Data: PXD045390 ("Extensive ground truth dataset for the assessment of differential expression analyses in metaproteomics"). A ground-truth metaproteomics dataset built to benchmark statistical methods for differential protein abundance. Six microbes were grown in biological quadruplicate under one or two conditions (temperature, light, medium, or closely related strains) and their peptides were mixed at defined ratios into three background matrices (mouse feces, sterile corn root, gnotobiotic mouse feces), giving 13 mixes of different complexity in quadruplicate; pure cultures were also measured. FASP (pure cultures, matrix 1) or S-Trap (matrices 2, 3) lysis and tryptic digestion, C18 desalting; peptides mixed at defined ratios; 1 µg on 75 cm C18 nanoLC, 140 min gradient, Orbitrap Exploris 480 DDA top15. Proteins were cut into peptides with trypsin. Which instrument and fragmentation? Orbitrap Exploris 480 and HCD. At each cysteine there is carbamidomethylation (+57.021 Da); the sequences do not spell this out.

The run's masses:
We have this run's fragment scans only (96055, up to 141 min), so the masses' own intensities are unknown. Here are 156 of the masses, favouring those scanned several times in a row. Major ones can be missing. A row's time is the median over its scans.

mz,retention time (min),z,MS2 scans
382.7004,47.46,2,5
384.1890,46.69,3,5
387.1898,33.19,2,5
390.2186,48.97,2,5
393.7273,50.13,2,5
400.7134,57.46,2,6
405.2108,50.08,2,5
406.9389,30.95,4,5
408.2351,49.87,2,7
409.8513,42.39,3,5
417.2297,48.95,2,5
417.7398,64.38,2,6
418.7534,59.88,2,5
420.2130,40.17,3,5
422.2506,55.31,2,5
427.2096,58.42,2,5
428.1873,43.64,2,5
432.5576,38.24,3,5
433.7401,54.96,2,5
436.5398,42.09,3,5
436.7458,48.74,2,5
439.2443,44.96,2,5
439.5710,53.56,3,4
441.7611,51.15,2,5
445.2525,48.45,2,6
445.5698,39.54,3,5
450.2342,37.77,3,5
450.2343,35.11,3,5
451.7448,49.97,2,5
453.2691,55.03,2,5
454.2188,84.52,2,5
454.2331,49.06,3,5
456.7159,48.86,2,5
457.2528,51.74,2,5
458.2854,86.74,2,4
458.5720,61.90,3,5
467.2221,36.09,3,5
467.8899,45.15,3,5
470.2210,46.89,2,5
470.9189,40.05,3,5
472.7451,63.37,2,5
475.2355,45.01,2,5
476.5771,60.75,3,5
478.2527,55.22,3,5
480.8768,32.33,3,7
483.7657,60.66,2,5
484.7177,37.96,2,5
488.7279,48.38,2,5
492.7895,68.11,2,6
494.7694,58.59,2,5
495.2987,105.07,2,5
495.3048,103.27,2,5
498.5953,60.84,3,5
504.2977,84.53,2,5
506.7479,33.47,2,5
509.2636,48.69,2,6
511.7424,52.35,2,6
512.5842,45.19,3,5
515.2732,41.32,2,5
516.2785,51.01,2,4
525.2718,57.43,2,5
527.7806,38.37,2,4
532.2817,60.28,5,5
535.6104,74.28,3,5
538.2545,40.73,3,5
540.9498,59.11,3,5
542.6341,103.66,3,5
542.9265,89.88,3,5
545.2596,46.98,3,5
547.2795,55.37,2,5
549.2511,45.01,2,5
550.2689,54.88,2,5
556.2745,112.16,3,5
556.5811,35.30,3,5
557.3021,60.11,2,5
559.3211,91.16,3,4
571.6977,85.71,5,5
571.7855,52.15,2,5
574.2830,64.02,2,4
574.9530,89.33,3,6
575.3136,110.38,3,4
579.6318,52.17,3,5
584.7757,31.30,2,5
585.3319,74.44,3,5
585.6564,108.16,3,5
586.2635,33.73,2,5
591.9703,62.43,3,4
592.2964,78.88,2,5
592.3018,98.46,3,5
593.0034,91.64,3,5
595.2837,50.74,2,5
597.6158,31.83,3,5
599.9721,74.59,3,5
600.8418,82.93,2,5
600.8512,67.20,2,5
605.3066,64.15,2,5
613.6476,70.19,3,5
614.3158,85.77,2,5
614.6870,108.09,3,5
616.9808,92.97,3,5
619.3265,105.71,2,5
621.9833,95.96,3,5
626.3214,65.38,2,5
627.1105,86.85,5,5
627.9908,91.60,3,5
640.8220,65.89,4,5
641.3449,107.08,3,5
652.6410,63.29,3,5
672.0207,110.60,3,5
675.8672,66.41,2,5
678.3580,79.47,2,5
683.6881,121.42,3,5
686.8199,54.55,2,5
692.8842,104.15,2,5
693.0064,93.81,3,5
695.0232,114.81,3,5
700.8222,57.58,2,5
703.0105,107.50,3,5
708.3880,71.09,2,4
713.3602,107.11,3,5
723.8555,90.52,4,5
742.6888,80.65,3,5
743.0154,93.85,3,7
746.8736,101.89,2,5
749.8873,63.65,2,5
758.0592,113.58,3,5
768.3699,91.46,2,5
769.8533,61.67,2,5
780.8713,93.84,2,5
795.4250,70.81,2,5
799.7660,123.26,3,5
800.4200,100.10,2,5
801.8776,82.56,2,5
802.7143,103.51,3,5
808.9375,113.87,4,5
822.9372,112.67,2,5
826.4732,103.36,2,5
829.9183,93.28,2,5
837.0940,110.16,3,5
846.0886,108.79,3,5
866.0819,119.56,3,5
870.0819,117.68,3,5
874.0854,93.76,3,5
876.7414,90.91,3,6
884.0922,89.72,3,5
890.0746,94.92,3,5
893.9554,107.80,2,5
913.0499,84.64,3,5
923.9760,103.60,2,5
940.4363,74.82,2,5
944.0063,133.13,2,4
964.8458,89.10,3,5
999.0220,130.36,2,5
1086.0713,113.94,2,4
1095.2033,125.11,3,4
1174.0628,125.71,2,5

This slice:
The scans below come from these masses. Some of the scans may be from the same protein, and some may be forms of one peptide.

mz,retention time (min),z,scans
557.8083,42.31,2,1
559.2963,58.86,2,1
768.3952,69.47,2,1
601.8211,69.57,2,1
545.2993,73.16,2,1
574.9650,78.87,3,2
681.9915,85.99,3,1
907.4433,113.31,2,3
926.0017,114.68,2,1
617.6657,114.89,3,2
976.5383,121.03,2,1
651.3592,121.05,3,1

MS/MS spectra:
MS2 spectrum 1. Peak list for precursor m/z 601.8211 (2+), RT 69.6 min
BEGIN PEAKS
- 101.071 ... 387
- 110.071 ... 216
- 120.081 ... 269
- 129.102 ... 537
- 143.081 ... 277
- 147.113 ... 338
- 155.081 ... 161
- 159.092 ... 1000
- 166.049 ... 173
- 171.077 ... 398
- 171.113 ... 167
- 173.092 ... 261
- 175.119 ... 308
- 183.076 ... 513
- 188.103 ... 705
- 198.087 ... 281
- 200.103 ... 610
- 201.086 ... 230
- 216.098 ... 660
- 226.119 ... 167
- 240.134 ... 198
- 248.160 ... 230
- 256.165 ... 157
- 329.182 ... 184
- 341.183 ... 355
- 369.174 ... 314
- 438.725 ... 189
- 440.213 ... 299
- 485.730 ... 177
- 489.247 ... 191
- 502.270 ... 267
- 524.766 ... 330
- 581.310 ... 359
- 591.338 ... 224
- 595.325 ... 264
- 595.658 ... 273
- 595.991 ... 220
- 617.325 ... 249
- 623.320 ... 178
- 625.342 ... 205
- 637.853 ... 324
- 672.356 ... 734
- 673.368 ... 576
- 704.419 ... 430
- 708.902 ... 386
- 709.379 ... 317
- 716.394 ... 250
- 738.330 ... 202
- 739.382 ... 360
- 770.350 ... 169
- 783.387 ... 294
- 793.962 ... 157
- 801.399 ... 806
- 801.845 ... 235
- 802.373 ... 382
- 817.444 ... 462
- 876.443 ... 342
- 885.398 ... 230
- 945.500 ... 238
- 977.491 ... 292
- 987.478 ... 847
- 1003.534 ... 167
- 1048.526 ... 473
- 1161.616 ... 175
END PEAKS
Peptide: GTVQTVVDLDR (confidence 90%)
Peak labels:
101.07 immonium Q
175.12 y1
240.13 b3-H2O
369.17 b4-NH3
617.33 y5
716.39 y6
783.39 b8-NH3
817.44 y7
945.50 y8

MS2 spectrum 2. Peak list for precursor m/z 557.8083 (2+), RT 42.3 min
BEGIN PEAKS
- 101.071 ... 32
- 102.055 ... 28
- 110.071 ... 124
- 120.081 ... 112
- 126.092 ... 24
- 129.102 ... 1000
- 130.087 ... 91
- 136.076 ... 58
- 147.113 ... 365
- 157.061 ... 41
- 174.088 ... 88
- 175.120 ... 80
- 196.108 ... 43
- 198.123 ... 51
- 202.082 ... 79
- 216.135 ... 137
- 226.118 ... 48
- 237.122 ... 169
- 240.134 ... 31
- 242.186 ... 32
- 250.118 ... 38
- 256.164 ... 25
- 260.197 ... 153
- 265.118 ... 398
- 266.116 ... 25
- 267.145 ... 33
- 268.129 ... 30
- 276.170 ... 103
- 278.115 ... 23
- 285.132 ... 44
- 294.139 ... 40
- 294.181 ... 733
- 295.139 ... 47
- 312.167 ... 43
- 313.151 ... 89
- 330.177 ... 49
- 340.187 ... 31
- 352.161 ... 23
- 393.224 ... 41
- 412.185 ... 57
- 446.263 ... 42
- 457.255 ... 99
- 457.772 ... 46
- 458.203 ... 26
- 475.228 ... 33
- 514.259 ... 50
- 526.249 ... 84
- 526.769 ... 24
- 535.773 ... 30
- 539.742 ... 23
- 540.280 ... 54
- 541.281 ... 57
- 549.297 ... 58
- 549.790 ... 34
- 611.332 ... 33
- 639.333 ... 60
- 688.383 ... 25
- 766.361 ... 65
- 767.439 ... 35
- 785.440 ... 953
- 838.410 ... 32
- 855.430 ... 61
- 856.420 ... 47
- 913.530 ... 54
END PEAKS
Peptide: NSKPELGELK (confidence 99%)
Peak labels:
102.06 immonium E
129.10 y1-H2O
130.09 y1-NH3
147.11 y1
174.09 a2
202.08 b2
242.19 y2-H2O
260.20 y2
312.17 b3-H2O
313.15 b3-NH3
330.18 b3
340.19 int. PEL
393.22 y7^2
446.26 y4
526.25 int. PELGE
549.30 prec-NH3^2
639.33 int. PELGEL
688.38 y6
785.44 y7
913.53 y8

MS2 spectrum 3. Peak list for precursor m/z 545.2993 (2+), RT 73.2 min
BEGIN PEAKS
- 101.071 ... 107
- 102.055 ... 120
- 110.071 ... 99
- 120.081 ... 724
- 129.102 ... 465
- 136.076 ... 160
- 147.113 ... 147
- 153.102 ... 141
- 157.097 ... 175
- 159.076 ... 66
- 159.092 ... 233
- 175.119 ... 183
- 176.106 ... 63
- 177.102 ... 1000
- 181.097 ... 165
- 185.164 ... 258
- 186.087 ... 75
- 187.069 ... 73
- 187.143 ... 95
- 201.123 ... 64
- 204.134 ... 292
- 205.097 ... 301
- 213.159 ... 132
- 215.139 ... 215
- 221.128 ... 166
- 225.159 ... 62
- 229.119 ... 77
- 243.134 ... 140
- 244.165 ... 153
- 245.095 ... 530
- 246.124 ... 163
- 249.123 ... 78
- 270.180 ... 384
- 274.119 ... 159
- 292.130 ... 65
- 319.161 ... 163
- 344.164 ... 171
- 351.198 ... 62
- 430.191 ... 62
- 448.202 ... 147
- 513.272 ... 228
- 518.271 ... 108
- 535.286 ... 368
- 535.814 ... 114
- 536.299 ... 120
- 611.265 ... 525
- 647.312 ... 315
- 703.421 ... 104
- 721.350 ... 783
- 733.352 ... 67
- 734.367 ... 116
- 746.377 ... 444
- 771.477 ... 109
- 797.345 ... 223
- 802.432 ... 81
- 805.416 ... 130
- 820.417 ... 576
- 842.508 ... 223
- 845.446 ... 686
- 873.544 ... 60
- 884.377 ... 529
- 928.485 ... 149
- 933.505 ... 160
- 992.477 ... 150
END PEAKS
Peptide: GVIVGEPSFGK (confidence 99%)
Peak labels:
102.06 immonium E
120.08 immonium F
129.10 a2
147.11 y1
157.10 b2
204.13 y2
270.18 b3
351.20 y3
535.29 y5
536.30 prec-H2O^2
721.35 y7
820.42 y8
933.51 y9
Probably mixed in: GFSWYEDGK (2+), giving b2 205.10, b3 292.13, y3 319.16, y4 448.20, y5 611.27, y6 797.35, y7 884.38

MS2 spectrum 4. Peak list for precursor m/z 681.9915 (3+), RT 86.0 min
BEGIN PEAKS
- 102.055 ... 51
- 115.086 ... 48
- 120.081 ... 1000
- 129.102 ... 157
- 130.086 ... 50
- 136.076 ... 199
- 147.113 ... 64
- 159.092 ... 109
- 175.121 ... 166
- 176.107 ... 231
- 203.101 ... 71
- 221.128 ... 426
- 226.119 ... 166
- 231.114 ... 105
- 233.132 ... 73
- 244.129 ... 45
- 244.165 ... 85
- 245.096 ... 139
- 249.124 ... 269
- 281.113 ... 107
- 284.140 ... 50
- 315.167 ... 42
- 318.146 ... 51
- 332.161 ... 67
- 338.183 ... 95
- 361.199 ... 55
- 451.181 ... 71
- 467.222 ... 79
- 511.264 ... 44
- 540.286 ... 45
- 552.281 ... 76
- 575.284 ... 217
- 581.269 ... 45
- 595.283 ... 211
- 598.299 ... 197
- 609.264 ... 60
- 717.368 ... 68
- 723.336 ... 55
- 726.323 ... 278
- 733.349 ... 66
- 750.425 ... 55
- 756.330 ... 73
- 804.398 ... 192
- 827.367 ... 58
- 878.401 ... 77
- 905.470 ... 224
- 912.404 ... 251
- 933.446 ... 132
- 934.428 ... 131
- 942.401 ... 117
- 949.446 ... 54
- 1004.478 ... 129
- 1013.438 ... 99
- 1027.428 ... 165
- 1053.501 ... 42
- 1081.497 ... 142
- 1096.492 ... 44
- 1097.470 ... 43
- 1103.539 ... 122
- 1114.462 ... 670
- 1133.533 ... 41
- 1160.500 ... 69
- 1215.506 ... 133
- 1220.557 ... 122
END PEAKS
Peptide: DKAPWPQSEAESNELWR with an M+1 precursor (confidence 99%)
Peak labels:
102.06 immonium E
159.09 immonium W
175.12 y1
226.12 b2-H2O
244.13 b2
315.17 b3
361.20 y2
467.22 y7^2
581.27 b5-NH3
598.30 b5
717.37 y5
723.34 y12^2
804.40 y6
933.45 y7
1004.48 y8
1133.53 y9
1220.56 y10

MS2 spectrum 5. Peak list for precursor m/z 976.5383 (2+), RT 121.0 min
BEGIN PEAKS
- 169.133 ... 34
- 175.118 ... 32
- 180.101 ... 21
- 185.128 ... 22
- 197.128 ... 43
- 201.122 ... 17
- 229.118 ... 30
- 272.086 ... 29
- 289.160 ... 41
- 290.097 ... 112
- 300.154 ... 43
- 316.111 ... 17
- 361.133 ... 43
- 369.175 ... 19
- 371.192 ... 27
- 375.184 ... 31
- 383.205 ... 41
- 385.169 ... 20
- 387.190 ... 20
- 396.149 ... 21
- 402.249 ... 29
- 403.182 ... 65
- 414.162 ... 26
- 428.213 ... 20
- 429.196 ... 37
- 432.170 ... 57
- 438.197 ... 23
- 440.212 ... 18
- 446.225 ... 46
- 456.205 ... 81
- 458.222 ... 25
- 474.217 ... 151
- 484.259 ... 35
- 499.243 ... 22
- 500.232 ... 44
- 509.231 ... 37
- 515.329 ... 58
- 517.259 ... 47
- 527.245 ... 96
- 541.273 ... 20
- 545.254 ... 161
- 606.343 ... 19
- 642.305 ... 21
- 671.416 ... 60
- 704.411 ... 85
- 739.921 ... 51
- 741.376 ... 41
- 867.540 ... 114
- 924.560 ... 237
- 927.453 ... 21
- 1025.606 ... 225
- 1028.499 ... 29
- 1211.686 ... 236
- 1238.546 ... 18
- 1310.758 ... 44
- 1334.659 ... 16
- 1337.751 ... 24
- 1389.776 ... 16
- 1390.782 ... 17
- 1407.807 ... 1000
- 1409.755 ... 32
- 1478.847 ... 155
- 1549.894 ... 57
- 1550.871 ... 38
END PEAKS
Peptide: SSDLAAPVWTGPVGVLINR (confidence 99%)
Peak labels:
169.13 int. PV-CO
175.12 y1
185.13 int. LA
197.13 int. PV
201.12 int. DL-CO
229.12 int. DL
272.09 b3-H2O
289.16 y2
290.10 b3
300.15 int. DLA
371.19 int. DLAA
375.18 a4
383.21 int. PVW
385.17 b4-H2O
402.25 y3
403.18 b4
446.23 a5
456.21 b5-H2O
474.22 b5
515.33 y4
517.26 a6
527.25 b6-H2O
541.27 int. PVWTG
545.25 b6
606.34 y11^2
642.31 b7
671.42 y6
704.41 y13^2
739.92 y14^2
741.38 b8
867.54 y8
924.56 y9
927.45 b9
1025.61 y10
1028.50 b10
1211.69 y11
1310.76 y12
1390.78 y13-NH3
1407.81 y13
1478.85 y14
1549.89 y15

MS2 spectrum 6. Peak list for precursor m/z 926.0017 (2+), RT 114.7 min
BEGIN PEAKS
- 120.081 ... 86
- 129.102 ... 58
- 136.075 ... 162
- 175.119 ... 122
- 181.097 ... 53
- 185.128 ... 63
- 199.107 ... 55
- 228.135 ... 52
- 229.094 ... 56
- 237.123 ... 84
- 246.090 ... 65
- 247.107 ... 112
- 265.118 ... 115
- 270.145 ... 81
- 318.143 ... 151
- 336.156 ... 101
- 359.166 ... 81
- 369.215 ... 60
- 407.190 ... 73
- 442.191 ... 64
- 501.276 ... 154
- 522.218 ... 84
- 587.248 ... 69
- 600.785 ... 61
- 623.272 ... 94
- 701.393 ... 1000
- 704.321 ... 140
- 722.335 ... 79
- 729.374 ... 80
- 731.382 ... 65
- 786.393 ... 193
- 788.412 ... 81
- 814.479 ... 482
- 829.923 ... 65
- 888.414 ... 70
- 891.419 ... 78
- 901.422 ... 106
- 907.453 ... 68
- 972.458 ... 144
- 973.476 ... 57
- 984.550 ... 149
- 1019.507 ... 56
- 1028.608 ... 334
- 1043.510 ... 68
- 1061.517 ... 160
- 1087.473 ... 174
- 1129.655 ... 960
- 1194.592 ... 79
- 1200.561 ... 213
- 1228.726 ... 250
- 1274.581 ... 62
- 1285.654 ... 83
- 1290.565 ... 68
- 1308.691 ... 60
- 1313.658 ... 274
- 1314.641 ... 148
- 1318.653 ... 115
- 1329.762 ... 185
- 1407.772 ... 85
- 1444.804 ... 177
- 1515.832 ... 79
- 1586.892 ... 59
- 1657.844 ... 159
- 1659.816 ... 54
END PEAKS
Peptide: YTAADTVTTLLPTLQSR (confidence 99%)
Peak labels:
136.08 immonium Y
175.12 y1
181.10 int. PT-H2O
199.11 int. PT
237.12 a2
247.11 b2-H2O
265.12 b2
318.14 b3-H2O
336.16 b3
407.19 b4
522.22 b5
623.27 b6
701.39 y6
704.32 b7-H2O
722.34 b7
814.48 y7
1019.51 b10-H2O
1028.61 y9
1129.66 y10
1228.73 y11
1329.76 y12
1444.80 y13
1515.83 y14
1586.89 y15

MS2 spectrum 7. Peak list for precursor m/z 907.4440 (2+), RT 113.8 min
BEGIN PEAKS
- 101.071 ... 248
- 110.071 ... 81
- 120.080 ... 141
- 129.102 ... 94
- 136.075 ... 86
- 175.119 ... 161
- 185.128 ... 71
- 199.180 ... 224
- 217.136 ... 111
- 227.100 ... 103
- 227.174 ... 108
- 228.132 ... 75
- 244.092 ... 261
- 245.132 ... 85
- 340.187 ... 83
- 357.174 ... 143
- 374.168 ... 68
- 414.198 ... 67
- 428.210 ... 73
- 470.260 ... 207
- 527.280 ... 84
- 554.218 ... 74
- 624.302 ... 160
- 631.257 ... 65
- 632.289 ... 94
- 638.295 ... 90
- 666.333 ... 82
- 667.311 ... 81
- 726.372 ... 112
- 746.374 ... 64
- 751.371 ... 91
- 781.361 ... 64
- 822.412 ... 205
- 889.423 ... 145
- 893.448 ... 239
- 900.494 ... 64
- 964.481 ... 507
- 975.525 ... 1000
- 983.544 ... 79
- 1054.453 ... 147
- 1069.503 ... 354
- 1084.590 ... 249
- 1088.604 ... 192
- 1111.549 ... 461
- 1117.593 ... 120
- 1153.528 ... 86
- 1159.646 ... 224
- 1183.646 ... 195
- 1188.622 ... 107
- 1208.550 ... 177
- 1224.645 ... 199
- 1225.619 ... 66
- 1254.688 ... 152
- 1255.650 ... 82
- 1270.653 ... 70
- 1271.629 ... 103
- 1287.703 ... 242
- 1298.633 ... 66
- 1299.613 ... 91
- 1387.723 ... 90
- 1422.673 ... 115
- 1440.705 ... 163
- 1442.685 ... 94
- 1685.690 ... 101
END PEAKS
Peptide: GSASASEIFAAAIQDYGR (confidence 99%)
Peak labels:
101.07 immonium Q
120.08 immonium F
136.08 immonium Y
175.12 y1
357.17 int. IQD
374.17 b5
638.30 y5
751.37 y6
822.41 y7
893.45 y8
964.48 y9
1111.55 y10
1224.65 y11
1440.71 y13

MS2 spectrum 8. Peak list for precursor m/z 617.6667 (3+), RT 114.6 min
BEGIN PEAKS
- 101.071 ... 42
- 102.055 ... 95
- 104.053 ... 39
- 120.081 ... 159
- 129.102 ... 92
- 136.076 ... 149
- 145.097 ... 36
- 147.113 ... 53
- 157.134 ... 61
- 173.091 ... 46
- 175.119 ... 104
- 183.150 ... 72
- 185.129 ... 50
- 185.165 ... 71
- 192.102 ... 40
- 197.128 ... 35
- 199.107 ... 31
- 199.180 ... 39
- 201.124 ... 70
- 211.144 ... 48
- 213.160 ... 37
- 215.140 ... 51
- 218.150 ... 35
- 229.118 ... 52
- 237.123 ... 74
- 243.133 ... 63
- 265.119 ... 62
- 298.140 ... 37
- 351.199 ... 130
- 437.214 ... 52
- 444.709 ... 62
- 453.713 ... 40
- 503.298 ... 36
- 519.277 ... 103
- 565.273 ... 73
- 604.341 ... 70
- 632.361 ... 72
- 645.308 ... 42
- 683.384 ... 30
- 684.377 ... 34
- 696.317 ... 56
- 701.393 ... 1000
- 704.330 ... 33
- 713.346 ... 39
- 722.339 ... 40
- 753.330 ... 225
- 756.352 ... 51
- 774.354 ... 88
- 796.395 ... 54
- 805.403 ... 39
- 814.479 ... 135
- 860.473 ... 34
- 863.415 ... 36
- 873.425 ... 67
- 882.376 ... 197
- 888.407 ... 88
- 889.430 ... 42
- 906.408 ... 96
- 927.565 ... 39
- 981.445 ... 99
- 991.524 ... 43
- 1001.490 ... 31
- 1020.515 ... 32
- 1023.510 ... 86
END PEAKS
The same neutral mass as scan 6, at another charge and at about the same time. The peaks in common include scan 6's b2, b7, y1, y6 and y7.
Peptide: YTAADTVTTLLPTLQSR (confidence 99%)
Peak labels:
101.07 immonium Q
136.08 immonium Y
175.12 y1
237.12 a2
265.12 b2
351.20 y6^2
503.30 y4
604.34 y5
683.38 y6-H2O
684.38 y6-NH3
701.39 y6
704.33 b7-H2O
722.34 b7
814.48 y7
927.57 y8
Probably mixed in: TAETELEVVEGMQFDR (3+), giving b2 173.09, y3 437.21, y4 565.27, b6 645.31, y5 696.32, b7 774.35, b8 873.43, y7 882.38, y8 981.45

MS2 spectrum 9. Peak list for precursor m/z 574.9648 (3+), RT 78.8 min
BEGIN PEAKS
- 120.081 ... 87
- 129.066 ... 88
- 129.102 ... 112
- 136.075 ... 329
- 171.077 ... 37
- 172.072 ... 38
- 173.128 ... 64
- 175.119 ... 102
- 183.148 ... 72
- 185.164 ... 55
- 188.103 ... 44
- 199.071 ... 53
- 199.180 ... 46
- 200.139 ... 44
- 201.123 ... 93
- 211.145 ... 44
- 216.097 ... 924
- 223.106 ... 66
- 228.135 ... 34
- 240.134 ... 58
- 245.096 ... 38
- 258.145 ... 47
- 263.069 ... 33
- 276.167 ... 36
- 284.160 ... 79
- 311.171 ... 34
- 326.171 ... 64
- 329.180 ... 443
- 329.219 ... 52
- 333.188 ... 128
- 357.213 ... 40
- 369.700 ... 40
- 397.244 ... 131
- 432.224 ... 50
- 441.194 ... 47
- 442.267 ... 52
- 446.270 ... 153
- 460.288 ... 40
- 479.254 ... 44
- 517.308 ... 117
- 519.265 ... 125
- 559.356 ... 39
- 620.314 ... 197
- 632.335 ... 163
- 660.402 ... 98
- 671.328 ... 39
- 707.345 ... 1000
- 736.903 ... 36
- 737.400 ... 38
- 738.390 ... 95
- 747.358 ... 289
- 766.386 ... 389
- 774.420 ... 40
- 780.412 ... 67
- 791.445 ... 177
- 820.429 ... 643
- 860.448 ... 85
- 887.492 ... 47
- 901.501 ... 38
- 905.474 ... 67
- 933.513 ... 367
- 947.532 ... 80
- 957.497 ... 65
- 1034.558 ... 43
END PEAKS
Peptide: YSYRPVPLDDALSAR (confidence 99%)
Peak labels:
136.08 immonium Y
175.12 y1
223.11 a2
326.17 int. PLD
333.19 y3
432.22 b7^2
441.19 int. PLDD
446.27 y4
479.25 y9^2
517.31 y5
632.34 y6
736.90 y13^2
737.40 y13^2 13C
738.39 a6
747.36 y7
766.39 b6
780.41 y14^2
860.45 y8
957.50 y9
Probably mixed in: TNLLSTGWTR (2+), giving b2 216.10, y2 276.17, b3 329.18, b4 442.27, y4 519.27, y5 620.31, y6 707.35, y7 820.43, y8 933.51

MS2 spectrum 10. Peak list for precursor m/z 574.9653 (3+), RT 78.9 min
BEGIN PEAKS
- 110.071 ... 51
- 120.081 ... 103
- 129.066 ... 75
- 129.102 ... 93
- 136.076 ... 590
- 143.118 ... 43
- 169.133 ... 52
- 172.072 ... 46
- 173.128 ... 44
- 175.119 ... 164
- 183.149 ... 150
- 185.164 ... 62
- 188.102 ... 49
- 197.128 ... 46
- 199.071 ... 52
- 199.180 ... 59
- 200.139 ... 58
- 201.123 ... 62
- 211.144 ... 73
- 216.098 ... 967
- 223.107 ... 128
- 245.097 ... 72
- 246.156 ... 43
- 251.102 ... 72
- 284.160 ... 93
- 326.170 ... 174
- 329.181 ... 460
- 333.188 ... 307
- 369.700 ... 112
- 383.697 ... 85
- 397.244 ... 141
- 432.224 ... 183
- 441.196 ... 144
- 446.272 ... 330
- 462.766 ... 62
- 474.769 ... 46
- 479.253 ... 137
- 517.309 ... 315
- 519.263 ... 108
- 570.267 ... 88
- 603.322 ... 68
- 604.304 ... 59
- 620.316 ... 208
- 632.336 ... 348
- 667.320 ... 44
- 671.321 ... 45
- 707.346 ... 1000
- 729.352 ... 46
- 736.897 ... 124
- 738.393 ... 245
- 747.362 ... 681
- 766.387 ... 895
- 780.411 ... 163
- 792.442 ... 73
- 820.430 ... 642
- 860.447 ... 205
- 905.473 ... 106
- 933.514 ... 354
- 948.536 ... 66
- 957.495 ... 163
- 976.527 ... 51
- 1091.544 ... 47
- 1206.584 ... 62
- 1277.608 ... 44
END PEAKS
The same precursor as scan 9 and at about the same time. The peaks in common include that scan's y5, y6, y7, y8, y9, y9^2, y13^2 and y14^2.
Peptide: YSYRPVPLDDALSAR (confidence 99%)
Peak labels:
136.08 immonium Y
169.13 int. PV-CO
173.13 int. LS-CO
175.12 y1
183.15 int. PL-CO
197.13 int. PV
201.12 int. LS
211.14 int. PL
223.11 a2
246.16 y2
251.10 b2
326.17 int. PLD
333.19 y3
383.70 b6^2
432.22 b7^2
441.20 int. PLDD
446.27 y4
479.25 y9^2
517.31 y5
570.27 b4
632.34 y6
667.32 b5
729.35 y7-H2O
736.90 y13^2
738.39 a6
747.36 y7
766.39 b6
780.41 y14^2
860.45 y8
957.50 y9
976.53 b8
1091.54 b9
1206.58 b10
1277.61 b11
Probably mixed in: TNLLSTGWTR (2+), giving b2 216.10, b3 329.18, y4 519.26, y5 620.32, y6 707.35, y7 820.43, y8 933.51

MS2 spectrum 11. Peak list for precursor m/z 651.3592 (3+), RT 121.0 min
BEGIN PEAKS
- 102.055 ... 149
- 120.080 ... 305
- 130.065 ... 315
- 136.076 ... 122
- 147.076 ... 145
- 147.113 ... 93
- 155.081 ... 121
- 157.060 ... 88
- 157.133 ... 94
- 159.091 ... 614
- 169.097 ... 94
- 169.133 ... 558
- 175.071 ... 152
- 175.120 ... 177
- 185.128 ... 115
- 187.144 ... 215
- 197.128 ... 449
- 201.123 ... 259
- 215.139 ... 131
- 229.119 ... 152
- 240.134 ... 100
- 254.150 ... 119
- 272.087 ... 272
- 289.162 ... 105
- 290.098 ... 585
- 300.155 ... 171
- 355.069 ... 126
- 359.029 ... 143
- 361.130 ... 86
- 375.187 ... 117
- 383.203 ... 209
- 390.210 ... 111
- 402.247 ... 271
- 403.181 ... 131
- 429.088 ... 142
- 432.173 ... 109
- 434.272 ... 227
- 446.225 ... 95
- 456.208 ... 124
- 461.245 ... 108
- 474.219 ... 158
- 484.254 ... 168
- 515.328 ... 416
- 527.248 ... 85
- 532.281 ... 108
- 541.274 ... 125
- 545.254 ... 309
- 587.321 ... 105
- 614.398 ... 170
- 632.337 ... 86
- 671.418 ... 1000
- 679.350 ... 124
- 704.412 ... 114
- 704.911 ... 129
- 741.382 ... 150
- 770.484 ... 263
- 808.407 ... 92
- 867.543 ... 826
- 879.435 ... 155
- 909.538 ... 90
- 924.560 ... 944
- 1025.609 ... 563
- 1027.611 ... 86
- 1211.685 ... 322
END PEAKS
Same neutral mass as scan 5, at another charge and at about the same time. Shared peaks include scan 5's y3, y4, y6, y8, y9, y10, y11 and y13^2.
Peptide: SSDLAAPVWTGPVGVLINR (confidence 99%)
Peak labels:
147.08 a2
155.08 int. GP
157.06 b2-H2O
157.13 int. LA-CO
159.09 immonium W
169.10 int. AP
169.13 int. PV-CO
175.07 b2
175.12 y1
185.13 int. LA
197.13 int. PV
201.12 int. DL-CO
229.12 int. DL
240.13 int. AAP
254.15 int. GPV
272.09 b3-H2O
289.16 y2
290.10 b3
300.16 int. DLA
375.19 a4
402.25 y3
403.18 b4
434.27 y8^2
446.23 a5
456.21 b5-H2O
474.22 b5
484.25 int. PVWT
515.33 y4
527.25 b6-H2O
541.27 int. PVWTG
545.25 b6
614.40 y5
671.42 y6
704.41 y13^2
704.91 y13^2 13C
741.38 b8
770.48 y7
867.54 y8
924.56 y9
1025.61 y10
1211.69 y11

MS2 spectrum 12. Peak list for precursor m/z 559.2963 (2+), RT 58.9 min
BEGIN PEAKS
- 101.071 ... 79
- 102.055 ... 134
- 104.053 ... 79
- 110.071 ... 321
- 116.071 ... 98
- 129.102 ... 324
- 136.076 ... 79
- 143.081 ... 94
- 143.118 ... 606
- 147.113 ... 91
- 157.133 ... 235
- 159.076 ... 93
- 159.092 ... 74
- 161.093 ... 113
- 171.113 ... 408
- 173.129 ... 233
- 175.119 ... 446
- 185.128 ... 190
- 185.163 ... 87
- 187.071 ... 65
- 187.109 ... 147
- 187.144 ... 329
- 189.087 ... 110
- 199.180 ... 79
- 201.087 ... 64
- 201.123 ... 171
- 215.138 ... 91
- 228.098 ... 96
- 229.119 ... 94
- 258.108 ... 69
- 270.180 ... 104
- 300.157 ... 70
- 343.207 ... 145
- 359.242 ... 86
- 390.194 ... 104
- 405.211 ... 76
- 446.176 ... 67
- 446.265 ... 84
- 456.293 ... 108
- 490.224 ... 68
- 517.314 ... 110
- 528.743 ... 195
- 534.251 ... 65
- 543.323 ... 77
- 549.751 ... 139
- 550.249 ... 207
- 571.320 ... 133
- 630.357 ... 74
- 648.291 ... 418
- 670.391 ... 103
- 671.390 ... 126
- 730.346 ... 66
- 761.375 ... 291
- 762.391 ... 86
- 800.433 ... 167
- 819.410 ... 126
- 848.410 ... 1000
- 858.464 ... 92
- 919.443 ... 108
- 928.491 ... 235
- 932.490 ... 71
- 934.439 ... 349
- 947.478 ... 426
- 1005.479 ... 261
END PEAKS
Peptide: GIVSLNETER (confidence 99%)
Peak labels:
102.06 immonium E
143.12 a2
171.11 b2
175.12 y1
270.18 b3
405.21 y3
534.25 y4
648.29 y5
761.38 y6
848.41 y7
947.48 y8

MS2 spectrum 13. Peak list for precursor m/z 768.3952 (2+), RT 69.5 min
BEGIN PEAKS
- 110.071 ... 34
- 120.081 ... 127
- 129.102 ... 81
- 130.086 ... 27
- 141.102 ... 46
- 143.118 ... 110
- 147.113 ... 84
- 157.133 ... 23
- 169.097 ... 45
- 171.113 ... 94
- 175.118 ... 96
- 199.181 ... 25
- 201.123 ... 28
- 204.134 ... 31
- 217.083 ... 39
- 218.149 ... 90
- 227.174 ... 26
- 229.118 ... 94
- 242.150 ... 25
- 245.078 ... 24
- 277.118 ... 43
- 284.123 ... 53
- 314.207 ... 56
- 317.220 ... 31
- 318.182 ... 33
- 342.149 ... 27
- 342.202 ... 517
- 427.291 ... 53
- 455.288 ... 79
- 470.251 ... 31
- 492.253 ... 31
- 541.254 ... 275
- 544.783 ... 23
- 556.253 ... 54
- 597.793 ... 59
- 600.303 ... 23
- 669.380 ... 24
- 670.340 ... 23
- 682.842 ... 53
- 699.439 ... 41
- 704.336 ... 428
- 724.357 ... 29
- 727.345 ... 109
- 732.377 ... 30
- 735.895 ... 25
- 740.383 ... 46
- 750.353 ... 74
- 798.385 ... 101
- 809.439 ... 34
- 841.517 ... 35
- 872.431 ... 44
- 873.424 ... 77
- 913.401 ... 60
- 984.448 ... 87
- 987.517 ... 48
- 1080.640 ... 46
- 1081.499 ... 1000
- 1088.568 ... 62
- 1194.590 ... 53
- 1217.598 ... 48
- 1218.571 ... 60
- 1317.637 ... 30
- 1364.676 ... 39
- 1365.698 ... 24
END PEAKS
Peptide: LDILPADAGAEGTHR (confidence 85%) or LDILPADAGADATHR (confidence 10%)
More than one sequence is compatible with the scan.
Peak labels for the leading candidate:
110.07 immonium H
141.10 int. PA-CO
169.10 int. PA
175.12 y1
199.18 int. IL-CO
201.12 a2
227.17 int. IL
229.12 b2
284.12 int. PAD
314.21 a3
342.20 b3
427.29 a4
455.29 b4
470.25 y4
541.25 y11^2
597.79 y12^2
727.35 y7
798.39 y8
809.44 b8
913.40 y9
984.45 y10
1081.50 y11
1194.59 y12

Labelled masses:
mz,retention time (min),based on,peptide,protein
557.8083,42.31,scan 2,NSKPELGELK,prC
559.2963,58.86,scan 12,GIVSLNETER,prC
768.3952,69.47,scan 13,LDILPADAGAEGTHR,prC
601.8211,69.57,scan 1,GTVQTVVDLDR,prC
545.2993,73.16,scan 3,GVIVGEPSFGK,prC
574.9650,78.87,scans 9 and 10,YSYRPVPLDDALSAR,prC
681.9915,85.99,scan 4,DKAPWPQSEAESNELWR with an M+1 precursor,prC
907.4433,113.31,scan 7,GSASASEIFAAAIQDYGR,prC
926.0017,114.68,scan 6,YTAADTVTTLLPTLQSR,prC
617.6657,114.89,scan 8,YTAADTVTTLLPTLQSR,prC
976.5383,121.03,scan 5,SSDLAAPVWTGPVGVLINR,prC
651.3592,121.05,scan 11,SSDLAAPVWTGPVGVLINR,prC

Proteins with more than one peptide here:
- Scans 1, 2, 3, 4, 5, 6, 7, 8, 9, 10, 11, 12 and 13: 10 peptides of Exported tail-specific protease (prC, Q1M4I1, Rhizobium johnstonii). These scans cover residues 48-62, 144-160, 311-325, 443-501, 505-514, 567-583 and 611-620 of its 704 residues.